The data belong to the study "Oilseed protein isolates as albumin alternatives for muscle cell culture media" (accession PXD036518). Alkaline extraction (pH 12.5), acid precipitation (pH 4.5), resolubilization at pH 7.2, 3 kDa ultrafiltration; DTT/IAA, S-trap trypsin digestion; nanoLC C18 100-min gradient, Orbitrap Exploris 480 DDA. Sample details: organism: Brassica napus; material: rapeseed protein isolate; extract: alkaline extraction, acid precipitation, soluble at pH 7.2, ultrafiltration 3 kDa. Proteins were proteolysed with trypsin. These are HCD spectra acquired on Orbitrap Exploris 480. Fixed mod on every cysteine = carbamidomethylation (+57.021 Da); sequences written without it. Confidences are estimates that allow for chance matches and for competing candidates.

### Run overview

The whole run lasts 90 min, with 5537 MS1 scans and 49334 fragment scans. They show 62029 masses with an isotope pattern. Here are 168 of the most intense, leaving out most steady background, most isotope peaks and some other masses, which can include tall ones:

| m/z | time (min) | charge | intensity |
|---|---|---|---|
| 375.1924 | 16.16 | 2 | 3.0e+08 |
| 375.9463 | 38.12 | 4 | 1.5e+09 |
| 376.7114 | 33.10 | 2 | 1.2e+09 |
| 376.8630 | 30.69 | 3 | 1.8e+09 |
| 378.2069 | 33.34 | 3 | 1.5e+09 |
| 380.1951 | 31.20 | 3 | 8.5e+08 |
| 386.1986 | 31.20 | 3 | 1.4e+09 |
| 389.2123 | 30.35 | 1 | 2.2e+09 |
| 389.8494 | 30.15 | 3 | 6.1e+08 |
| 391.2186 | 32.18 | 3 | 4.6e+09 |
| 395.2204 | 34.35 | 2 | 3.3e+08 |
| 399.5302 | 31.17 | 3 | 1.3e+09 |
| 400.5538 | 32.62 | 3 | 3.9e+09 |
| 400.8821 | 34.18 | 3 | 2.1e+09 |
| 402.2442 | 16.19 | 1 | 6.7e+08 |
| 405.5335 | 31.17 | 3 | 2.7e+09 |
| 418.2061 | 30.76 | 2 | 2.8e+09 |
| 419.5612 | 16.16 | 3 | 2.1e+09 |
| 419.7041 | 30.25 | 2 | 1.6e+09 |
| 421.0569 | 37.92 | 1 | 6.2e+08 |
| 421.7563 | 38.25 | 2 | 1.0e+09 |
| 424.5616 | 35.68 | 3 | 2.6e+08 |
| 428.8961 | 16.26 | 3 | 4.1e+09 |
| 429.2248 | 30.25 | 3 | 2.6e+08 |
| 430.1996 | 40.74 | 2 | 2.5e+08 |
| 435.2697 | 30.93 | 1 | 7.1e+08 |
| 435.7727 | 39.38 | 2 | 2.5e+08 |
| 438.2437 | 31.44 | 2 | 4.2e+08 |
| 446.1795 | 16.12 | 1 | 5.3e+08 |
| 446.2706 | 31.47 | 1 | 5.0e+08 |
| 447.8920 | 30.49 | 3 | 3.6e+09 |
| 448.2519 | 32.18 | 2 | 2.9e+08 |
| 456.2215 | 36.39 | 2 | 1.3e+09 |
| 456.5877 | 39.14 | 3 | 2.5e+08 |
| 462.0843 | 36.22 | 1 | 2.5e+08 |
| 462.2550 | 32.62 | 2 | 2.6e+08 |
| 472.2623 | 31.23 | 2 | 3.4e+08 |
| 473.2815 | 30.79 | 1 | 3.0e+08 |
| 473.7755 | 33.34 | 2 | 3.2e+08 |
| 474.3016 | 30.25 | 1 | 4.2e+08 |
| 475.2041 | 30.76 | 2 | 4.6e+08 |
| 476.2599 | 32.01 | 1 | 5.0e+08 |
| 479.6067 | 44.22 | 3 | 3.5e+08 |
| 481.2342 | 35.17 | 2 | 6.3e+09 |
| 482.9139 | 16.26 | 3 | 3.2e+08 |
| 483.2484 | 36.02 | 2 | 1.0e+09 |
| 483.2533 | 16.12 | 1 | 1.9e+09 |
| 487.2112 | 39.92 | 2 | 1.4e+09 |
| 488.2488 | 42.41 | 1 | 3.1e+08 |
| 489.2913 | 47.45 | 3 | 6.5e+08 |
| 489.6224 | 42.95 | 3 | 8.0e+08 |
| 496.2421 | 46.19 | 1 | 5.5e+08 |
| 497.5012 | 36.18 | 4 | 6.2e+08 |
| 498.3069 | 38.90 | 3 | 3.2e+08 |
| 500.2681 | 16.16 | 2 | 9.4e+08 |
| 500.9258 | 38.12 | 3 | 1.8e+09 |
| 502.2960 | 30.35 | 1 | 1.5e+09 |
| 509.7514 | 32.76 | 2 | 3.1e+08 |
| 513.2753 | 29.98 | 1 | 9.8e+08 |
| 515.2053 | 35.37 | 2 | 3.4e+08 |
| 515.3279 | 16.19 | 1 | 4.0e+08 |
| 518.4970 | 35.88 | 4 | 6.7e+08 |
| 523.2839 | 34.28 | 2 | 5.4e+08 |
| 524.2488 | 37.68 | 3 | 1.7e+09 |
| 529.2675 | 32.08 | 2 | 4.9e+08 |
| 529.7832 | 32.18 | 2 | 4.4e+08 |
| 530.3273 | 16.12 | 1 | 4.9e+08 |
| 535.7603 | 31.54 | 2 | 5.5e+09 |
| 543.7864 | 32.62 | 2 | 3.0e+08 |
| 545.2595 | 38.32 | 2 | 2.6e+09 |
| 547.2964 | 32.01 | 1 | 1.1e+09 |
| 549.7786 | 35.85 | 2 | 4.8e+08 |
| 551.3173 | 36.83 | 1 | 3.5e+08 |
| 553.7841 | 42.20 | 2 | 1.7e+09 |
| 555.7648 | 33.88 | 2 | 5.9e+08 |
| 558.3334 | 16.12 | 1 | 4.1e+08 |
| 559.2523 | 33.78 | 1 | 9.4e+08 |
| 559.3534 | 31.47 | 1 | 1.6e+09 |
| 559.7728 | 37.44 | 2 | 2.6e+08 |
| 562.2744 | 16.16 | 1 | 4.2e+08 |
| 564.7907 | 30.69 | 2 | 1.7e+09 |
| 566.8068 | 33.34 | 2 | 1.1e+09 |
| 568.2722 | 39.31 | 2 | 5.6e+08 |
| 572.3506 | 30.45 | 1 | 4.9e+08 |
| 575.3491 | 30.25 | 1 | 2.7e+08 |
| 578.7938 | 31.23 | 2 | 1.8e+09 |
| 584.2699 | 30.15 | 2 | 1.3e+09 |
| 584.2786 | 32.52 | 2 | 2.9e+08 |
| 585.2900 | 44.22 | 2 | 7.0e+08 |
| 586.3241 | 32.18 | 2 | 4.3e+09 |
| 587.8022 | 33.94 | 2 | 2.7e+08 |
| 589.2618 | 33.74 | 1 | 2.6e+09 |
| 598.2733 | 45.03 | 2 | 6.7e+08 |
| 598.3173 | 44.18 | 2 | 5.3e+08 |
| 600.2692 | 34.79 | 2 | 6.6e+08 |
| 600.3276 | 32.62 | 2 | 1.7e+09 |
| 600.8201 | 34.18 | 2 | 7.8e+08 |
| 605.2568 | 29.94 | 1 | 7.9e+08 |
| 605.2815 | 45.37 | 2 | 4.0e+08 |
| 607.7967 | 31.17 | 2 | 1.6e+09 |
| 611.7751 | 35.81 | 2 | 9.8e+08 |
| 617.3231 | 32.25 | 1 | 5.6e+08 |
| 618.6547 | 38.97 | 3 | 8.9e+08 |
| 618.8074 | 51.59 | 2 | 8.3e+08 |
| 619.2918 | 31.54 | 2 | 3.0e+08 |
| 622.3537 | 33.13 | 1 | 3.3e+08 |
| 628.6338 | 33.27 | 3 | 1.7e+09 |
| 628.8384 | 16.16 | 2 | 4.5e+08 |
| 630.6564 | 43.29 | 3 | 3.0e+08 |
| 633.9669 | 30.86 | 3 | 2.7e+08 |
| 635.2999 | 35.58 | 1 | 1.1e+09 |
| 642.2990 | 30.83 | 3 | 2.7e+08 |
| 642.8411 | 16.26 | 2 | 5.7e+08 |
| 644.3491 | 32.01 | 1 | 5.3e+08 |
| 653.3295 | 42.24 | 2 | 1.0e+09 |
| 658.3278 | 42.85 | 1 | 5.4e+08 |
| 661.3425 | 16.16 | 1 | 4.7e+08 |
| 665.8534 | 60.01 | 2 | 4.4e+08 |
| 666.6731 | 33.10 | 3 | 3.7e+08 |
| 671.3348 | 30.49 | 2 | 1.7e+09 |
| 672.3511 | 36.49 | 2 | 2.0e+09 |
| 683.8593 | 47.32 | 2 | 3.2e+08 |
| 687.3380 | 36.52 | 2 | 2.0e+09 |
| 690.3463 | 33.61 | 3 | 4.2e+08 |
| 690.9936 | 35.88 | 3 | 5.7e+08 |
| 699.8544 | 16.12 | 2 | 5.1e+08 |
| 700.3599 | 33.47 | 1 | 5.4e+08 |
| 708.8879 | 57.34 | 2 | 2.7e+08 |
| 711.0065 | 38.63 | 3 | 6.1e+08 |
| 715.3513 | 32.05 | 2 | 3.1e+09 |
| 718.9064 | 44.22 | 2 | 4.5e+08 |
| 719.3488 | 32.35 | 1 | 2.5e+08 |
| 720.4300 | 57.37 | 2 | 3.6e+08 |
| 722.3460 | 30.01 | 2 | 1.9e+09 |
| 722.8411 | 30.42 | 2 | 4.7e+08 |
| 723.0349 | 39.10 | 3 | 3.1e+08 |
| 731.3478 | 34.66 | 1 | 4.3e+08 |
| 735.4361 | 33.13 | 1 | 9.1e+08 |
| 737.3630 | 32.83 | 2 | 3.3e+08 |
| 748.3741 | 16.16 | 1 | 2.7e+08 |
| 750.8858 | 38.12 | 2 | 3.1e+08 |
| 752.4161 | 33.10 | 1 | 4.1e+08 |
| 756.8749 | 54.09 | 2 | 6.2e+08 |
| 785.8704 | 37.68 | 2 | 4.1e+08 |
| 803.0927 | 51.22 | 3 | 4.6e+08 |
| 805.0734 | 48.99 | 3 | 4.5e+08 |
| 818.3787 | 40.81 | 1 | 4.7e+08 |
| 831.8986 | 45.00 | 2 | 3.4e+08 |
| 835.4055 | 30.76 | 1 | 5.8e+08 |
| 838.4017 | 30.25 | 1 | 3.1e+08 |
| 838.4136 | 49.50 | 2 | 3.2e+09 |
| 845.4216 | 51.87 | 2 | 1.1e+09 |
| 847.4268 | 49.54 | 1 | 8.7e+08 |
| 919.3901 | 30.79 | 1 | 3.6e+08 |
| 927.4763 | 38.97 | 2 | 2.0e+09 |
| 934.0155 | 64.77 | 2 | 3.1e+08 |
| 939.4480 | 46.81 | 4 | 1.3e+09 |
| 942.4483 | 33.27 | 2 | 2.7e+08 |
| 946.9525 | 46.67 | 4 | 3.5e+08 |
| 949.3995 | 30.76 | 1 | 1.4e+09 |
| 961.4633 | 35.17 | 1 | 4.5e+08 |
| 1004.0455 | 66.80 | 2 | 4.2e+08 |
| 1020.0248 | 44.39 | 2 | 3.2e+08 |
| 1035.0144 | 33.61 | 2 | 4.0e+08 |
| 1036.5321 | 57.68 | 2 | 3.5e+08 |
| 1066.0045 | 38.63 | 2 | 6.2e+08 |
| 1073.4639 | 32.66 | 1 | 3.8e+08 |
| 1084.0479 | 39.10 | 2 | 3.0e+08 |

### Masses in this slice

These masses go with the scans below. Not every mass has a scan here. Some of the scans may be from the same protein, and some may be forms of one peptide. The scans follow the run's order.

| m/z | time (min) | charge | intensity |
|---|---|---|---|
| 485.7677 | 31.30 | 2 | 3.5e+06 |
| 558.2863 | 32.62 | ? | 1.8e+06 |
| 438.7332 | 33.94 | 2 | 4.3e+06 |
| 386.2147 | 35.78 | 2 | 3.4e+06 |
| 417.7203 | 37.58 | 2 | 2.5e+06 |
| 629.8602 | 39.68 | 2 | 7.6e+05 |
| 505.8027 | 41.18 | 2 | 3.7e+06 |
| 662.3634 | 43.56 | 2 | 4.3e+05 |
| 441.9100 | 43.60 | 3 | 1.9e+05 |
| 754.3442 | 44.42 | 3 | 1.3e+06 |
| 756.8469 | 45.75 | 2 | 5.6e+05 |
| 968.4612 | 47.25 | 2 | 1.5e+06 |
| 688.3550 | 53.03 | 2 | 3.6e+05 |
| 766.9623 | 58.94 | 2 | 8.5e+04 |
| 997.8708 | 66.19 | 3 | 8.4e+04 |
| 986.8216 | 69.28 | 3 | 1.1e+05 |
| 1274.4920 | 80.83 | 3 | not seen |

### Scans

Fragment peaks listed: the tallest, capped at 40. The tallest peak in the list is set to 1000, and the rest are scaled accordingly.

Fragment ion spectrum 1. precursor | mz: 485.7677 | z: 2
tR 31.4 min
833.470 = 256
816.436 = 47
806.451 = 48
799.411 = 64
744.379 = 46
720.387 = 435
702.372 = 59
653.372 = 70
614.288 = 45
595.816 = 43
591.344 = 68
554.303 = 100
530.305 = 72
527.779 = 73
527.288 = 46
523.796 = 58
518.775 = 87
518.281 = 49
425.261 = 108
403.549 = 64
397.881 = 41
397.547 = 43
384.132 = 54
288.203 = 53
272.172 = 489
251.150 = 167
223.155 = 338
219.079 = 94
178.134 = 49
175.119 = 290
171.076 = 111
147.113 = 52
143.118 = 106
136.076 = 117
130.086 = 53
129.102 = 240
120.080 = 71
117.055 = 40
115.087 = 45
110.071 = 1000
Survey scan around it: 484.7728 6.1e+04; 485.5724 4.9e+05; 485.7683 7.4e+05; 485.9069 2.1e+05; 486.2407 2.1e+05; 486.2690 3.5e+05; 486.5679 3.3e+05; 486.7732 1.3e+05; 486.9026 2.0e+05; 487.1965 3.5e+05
Possible identities: {"HIETTITR": "50%", "HIETTLTR": "50%"}
Ions assigned (best match): y1 +R at 175.119; y5 at 591.344; y6 +E at 720.387; y7 +I at 833.470; b2 +HI at 251.150; y6-H2O at 702.372; a2 at 223.155; Imm-H at 110.071

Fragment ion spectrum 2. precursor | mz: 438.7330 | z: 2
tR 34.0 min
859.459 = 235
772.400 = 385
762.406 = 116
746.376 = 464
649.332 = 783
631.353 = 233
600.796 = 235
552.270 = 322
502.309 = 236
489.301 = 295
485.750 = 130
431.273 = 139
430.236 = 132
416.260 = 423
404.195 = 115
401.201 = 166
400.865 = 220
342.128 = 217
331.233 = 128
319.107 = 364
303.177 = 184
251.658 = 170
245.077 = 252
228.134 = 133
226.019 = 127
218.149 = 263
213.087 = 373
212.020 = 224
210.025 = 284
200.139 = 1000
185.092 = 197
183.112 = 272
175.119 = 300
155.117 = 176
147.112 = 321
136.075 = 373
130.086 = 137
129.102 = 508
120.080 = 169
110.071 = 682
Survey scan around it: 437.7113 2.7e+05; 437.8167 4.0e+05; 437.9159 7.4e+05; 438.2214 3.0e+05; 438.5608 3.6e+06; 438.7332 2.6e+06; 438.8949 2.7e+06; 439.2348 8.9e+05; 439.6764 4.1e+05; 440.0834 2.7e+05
Possible identities: {"NLCSAIAK": "99%"}
Ions assigned: y1 +K at 147.112; y2 +A at 218.149; y3 +I at 331.233; y5 +SA at 489.301; y6 +C at 649.332; b2 +NL at 228.134; y1-H2O at 129.102; y1-NH3 at 130.086; a2 at 200.139; int CSA at 319.107
Probable second peptide in the scan: IPDELDEAKQR, charge 3, m/z 438.56; its peaks: y1 at 175.119; y2 at 303.177; y3 at 431.273; y4 at 502.309; y5 at 631.353; y6 at 746.376; y7 at 859.459

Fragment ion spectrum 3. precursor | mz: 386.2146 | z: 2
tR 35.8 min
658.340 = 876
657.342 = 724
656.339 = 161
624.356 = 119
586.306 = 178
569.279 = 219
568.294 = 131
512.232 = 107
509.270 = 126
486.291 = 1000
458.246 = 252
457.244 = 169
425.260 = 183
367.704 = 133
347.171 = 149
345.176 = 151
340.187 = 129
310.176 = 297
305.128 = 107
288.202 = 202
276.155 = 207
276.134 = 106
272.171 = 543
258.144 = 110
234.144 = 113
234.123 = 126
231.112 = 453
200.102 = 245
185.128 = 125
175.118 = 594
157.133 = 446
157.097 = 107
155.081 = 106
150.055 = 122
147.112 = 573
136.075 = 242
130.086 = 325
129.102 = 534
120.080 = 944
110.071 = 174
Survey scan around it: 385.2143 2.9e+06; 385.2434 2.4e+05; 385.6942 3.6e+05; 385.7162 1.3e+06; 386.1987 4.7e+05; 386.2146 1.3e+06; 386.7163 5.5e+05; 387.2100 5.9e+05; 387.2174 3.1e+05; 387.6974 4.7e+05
Possible identities: {"IGDPLEK": "65%", "IGDPEIK": "30%"}
Ions assigned (best match): y1 +K at 147.112; y2 +E at 276.155; y4 +PL at 486.291; y6 +GD at 658.340; y1-H2O at 129.102; y1-NH3 at 130.086; a3 at 258.144; int PLE at 340.187

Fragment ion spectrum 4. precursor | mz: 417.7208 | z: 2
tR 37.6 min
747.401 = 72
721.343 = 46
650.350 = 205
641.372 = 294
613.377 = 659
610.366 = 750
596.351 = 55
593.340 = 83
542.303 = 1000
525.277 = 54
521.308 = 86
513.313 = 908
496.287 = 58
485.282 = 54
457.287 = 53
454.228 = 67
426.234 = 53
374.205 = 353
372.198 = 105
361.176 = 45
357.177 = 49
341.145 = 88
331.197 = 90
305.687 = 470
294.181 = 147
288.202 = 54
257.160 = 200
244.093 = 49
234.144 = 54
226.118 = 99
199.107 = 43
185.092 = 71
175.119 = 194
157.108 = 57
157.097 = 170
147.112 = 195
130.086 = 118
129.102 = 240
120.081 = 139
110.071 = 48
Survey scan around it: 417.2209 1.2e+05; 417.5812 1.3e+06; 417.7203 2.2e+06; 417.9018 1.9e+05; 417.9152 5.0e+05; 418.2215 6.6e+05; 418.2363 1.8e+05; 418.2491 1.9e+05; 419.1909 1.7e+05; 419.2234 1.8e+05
Possible identities: {"SPENIFK": "99%"}
Ions assigned: y1 +K at 147.112; y2 +F at 294.181; y4 +NI at 521.308; y5 +E at 650.350; y6 +P at 747.401; y6++ at 374.205; b2 +SP at 185.092; y1-H2O at 129.102; y1-NH3 at 130.086; a2 at 157.097; int PEN at 341.145; int ENI at 357.177; int PENI at 454.228; Imm-F at 120.081

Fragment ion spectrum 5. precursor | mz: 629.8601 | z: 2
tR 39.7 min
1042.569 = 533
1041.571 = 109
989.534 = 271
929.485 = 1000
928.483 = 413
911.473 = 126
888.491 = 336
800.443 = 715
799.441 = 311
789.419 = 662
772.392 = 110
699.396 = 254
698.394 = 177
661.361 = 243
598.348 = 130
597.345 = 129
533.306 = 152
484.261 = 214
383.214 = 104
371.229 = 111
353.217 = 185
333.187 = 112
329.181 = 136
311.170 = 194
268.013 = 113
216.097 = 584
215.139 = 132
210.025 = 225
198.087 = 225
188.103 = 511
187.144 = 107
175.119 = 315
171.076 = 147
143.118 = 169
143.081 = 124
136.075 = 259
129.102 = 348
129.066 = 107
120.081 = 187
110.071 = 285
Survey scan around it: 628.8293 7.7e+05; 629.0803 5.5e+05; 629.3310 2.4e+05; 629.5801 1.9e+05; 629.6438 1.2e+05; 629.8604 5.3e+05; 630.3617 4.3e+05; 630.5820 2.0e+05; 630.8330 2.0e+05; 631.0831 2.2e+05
Possible identities: {"VGLTVQQTVSAR": "99%"}
Ions assigned: y1 +R at 175.119; y3 +SA at 333.187; y5 +TV at 533.306; y6 +Q at 661.361; y7 +Q at 789.419; y8 +V at 888.491; y9 +T at 989.534; b4 at 371.229; b6 +VQ at 598.348; y7-NH3 at 772.392; b4-H2O at 353.217; a2 at 129.102; int TVQ-H2O at 311.170; int TVQ at 329.181

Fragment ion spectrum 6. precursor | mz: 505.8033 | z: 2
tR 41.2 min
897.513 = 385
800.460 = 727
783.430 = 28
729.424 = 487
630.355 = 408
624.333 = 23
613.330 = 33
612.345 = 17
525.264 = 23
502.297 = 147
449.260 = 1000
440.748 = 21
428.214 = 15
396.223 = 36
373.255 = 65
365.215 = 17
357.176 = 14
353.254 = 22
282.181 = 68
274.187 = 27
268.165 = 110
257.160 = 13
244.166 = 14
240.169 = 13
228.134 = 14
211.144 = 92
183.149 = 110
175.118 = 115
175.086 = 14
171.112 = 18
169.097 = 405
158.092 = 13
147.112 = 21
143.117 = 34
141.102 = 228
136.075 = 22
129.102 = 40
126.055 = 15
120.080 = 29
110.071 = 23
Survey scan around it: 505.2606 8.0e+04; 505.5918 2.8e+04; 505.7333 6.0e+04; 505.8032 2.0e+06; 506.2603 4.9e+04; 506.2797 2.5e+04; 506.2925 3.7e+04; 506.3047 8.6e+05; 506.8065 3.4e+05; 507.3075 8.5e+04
Possible identities: {"IPAVQEVVR": "99%"}
Ions assigned: y1 +R at 175.118; y2 +V at 274.187; y3 +V at 373.255; y4 +E at 502.297; y5 +Q at 630.355; y6 +V at 729.424; y6++ at 365.215; y7 +A at 800.460; y8 +P at 897.513; y8++ at 449.260; b2 +IP at 211.144; b3 +A at 282.181; y1-NH3 at 158.092; y2-NH3 at 257.160; y5-H2O at 612.345; y5-NH3 at 613.330; y7-NH3 at 783.430; y8-NH3++ at 440.748; a2 at 183.149; int PA-CO at 141.102; int AV-CO at 143.117; int PA at 169.097; int AV at 171.112; int VQ at 228.134; int PAV at 268.165; int VQE at 357.176; int PAVQ at 396.223; int AVQE at 428.214; int PAVQE at 525.264; int PAVQEV at 624.333

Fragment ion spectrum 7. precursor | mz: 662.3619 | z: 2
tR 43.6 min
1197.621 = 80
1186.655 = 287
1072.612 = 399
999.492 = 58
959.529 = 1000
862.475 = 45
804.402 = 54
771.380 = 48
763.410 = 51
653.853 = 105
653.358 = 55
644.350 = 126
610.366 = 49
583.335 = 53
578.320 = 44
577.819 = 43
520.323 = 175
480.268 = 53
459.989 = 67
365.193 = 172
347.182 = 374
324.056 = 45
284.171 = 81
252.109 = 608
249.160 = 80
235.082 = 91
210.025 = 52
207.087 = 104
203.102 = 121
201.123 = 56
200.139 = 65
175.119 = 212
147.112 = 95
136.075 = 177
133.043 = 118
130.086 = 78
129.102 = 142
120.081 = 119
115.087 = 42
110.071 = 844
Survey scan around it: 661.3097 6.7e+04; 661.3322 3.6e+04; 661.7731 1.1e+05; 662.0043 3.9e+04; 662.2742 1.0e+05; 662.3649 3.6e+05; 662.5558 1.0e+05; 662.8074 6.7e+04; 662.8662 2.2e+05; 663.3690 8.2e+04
Possible identities: {"HNLPVQDFVVR": "99%"}
Ions assigned: y1 +R at 175.119; y4 +FVV at 520.323; y6 +QD at 763.410; y7 +V at 862.475; y8 +P at 959.529; y8++ at 480.268; y9 +L at 1072.612; y10 +N at 1186.655; b2 +HN at 252.109; b3 +L at 365.193; b7 at 804.402; b2-NH3 at 235.082; b3-H2O at 347.182; p-H2O++ at 653.358; p-NH3++ at 653.853; Imm-H at 110.071; Imm-F at 120.081

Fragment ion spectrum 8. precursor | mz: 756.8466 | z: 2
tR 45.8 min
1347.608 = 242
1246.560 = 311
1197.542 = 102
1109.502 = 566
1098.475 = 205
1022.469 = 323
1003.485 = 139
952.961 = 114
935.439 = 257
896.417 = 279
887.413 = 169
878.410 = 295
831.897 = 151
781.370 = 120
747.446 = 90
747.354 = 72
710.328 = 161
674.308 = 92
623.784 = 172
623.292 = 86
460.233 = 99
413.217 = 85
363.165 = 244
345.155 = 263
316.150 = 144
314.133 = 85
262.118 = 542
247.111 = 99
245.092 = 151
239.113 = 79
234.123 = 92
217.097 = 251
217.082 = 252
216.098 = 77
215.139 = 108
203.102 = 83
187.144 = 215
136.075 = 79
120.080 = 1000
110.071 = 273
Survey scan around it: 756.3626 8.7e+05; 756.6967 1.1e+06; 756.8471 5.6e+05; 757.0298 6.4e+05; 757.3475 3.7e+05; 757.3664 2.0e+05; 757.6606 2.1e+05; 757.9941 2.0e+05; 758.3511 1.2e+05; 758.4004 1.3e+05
Possible identities: {"SEVVGYMGDDELAK": "90%"}
Ions assigned: y7 at 747.354; y10 +GYM at 1098.475; y11 +V at 1197.542; b2 +SE at 217.082; b3 +V at 316.150; Imm-Y at 136.075

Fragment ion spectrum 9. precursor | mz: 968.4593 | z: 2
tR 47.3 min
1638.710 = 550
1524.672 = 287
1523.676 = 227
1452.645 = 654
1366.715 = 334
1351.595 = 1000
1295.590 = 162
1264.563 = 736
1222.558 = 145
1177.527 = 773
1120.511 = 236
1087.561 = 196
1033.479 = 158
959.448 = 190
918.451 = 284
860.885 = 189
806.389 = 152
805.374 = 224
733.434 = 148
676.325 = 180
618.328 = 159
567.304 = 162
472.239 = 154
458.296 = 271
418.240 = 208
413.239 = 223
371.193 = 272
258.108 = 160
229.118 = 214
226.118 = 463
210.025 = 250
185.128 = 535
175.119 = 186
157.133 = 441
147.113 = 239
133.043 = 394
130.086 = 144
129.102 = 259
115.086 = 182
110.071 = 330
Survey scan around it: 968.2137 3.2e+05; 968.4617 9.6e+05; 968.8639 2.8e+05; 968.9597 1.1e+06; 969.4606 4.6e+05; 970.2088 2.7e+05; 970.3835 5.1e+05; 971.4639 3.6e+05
Possible identities: {"ALIDATSSGSDLEEESGVR": "99%"}
Ions assigned: y1 +R at 175.119; y4 +SGV at 418.240; y6 +EE at 676.325; y7 +E at 805.374; y8 +L at 918.451; y9 +D at 1033.479; y10 +S at 1120.511; y11 +G at 1177.527; y12 +S at 1264.563; y13 +S at 1351.595; y14 +T at 1452.645; y15 +A at 1523.676; y16 +D at 1638.710; b2 +AL at 185.128; b4 +ID at 413.239; a2 at 157.133; p-H2O++ at 959.448; int ID at 229.118; y15 isotope at 1524.672

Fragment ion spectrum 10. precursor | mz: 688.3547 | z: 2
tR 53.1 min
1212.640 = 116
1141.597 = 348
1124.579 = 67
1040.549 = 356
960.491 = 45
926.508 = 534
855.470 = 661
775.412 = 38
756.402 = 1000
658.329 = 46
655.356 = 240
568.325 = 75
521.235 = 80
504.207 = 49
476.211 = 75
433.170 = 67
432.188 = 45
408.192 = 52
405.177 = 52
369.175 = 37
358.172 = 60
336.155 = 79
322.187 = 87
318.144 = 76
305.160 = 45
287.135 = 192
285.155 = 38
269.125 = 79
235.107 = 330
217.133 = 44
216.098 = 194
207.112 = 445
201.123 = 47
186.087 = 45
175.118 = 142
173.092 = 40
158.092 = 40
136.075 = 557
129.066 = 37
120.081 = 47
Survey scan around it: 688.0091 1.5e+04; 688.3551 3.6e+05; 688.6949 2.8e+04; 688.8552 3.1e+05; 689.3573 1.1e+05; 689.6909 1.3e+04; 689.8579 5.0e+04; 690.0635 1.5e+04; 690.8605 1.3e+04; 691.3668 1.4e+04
Possible identities: {"YATNAVTSFVFR": "99%"}
Ions assigned: y1 +R at 175.118; y2 +F at 322.187; y4 +FV at 568.325; y5 +S at 655.356; y6 +T at 756.402; y7 +V at 855.470; y8 +A at 926.508; y9 +N at 1040.549; y10 +T at 1141.597; y11 +A at 1212.640; b2 +YA at 235.107; b3 +T at 336.155; b5 +NA at 521.235; y1-NH3 at 158.092; y2-NH3 at 305.160; y10-NH3 at 1124.579; b3-H2O at 318.144; b4-H2O at 432.188; b4-NH3 at 433.170; b5-NH3 at 504.207; a2 at 207.112; int AT at 173.092; int NA at 186.087; int VT at 201.123; int TN at 216.098; int ATN-H2O at 269.125; int NAV at 285.155; int ATN at 287.135; int ATNA at 358.172; Imm-F at 120.081; Imm-Y at 136.075

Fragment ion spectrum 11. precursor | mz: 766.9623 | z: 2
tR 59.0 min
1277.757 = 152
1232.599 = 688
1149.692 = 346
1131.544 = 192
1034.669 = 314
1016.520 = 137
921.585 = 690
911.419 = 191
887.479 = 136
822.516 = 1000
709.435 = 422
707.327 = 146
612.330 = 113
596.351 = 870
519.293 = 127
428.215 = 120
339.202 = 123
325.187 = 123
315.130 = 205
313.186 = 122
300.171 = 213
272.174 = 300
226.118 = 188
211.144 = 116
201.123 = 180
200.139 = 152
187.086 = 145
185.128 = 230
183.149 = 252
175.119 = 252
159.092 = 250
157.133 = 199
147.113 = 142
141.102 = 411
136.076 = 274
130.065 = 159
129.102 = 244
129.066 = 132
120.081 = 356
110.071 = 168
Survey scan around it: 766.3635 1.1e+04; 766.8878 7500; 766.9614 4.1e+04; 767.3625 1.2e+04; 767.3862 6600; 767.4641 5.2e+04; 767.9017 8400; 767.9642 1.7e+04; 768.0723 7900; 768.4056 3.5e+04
Possible identities: {"ALAGADLVIIPAGVPR": "99%"}
Ions assigned: y1 +R at 175.119; y2 +P at 272.174; y6 at 596.351; y7 +I at 709.435; y8 +I at 822.516; y9 +V at 921.585; y10 +L at 1034.669; y11 +D at 1149.692; y13 +GA at 1277.757; b2 +AL at 185.128; b4 +AG at 313.186; b7 +ADL at 612.330; a2 at 157.133; int AG at 129.066; int IP-CO at 183.149; int IP at 211.144; int PAG at 226.118; int AGAD at 315.130; int PAGV at 325.187; int IPAG at 339.202

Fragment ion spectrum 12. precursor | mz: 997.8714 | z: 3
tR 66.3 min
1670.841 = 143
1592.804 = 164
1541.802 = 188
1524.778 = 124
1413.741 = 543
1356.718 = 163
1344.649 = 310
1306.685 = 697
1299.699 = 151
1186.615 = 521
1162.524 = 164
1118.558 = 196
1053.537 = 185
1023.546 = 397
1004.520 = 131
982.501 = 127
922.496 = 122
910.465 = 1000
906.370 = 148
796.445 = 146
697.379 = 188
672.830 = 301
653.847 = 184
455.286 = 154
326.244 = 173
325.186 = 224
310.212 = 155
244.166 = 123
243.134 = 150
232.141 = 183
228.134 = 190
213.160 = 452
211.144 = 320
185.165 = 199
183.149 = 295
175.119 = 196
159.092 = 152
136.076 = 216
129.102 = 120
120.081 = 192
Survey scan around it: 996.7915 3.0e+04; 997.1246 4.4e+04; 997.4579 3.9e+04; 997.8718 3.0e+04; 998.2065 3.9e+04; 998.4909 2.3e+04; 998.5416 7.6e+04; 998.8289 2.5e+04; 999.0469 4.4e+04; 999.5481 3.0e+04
Possible identities: {"LNPLVSSLSLFDIANTPGVAADVGHINTR": "90%"}
Ions assigned: y1 +R at 175.119; y6 at 697.379; y7 +V at 796.445; y9 +AD at 982.501; y10 +A at 1053.537; y13 +PGV at 1306.685; y13++ at 653.847; y16 +ANT at 1592.804; b2 +LN at 228.134; b3 +P at 325.186; int PLV at 310.212; Imm-F at 120.081

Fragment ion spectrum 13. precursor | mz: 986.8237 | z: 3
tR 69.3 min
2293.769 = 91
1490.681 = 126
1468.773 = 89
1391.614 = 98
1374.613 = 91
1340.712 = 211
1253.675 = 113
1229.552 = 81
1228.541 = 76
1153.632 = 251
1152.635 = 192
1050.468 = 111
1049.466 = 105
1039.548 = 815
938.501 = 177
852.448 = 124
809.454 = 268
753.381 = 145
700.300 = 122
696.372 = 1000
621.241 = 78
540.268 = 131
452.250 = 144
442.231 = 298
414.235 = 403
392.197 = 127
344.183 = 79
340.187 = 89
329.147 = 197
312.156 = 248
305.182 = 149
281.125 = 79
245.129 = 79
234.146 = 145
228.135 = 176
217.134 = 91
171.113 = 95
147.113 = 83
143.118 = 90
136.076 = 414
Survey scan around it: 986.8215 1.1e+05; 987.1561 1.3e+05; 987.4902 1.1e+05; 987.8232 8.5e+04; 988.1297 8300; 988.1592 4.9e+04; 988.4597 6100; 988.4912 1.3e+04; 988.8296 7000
Possible identities: {"GLN[Deamidated]GVPDVVECSYVQSTITELPFFASK": "95%"}
Ions assigned: y1 +K at 147.113; y2 +S at 234.146; y3 +A at 305.182; y4 +F at 452.250; y6 +PF at 696.372; y7 +L at 809.454; y8 +E at 938.501; y9 +T at 1039.548; y10 +I at 1152.635; y11 +T at 1253.675; y12 +S at 1340.712; y13 +Q at 1468.773; b2 +GL at 171.113; b5 +N[Deamidated]GV at 442.231; b8 +PDV at 753.381; b9 +V at 852.448; b12 +ECS at 1228.541; b13 +Y at 1391.614; b14 +V at 1490.681; a2 at 143.118; a5 at 414.235; int PF-CO at 217.134; int VQ at 228.135; int PF at 245.129; int VPD at 312.156; int ELP at 340.187; int ITE at 344.183; int PFF at 392.197; int PDVVE at 540.268; int PDVVEC at 700.300; Imm-Y at 136.076; y10 isotope at 1153.632; b12 isotope at 1229.552

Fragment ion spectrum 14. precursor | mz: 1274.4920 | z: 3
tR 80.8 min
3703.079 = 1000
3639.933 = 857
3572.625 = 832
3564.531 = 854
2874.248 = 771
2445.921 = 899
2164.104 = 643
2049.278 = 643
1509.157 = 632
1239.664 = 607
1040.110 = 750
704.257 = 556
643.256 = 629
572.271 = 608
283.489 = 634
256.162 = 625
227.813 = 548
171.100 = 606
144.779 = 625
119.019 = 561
Possible identities: unassigned

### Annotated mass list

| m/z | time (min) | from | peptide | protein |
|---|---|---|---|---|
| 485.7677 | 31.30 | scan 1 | HIETTITR (I or L uncertain) | Uncharacterized protein (A0ABQ8BCF5) |
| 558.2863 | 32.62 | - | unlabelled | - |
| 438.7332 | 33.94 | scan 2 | NLCSAIAK | Malate dehydrogenase (A0ABQ7YXV7) |
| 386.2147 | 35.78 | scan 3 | IGDPLEK (uncertain) | BTG-26, if the peptide is right |
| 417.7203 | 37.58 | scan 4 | SPENIFK | a variant or close relative of BTG-26 |
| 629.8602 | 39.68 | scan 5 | VGLTVQQTVSAR | BTG-26 |
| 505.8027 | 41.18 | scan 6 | IPAVQEVVR | Uncharacterized protein (A0ABQ8BCF5) |
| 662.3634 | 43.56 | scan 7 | HNLPVQDFVVR | Aspartyl aminopeptidase (A0ABQ8ACN8) |
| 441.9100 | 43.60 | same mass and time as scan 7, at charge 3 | HNLPVQDFVVR | Aspartyl aminopeptidase (A0ABQ8ACN8) |
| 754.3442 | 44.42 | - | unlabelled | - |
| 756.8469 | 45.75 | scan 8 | SEVVGYMGDDELAK | Malate dehydrogenase (A0ABQ7YXV7) |
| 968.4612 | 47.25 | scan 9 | ALIDATSSGSDLEEESGVR | Aspartyl aminopeptidase (A0ABQ8ACN8) |
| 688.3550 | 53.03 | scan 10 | YATNAVTSFVFR | Aspartyl aminopeptidase (A0ABQ8ACN8) |
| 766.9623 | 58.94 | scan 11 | ALAGADLVIIPAGVPR | a variant or close relative of Malate dehydrogenase (A0ABQ7YXV7) |
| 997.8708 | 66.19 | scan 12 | LNPLVSSLSLFDIANTPGVAADVGHINTR | Malate dehydrogenase (A0ABQ7YXV7) |
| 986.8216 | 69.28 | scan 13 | GLN[Deamidated]GVPDVVECSYVQSTITELPFFASK | Malate dehydrogenase (A0ABQ7YXV7) |
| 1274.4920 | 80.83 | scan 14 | unlabelled | - |

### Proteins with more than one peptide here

- Scans 1 and 6: 2 peptides of Uncharacterized protein (HID58_041655, A0ABQ8BCF5). These scans cover residues 364-371 and 415-423 of its 2066 residues.
- Scans 2, 8, 11, 12 and 13: 5 peptides of Malate dehydrogenase (HID58_070108, A0ABQ7YXV7) or of its close relatives.
- Scans 4 and 5: 2 peptides of Aldehyde dehydrogenase family 7 member A1 (BTG-26, Q41247) or of its close relatives. Scan 3 may belong here too.
- Scans 7, 9 and 10: 3 peptides of Aspartyl aminopeptidase (HID58_052728, A0ABQ8ACN8). These scans cover residues 276-294, 383-394 and 400-410 of its 478 residues.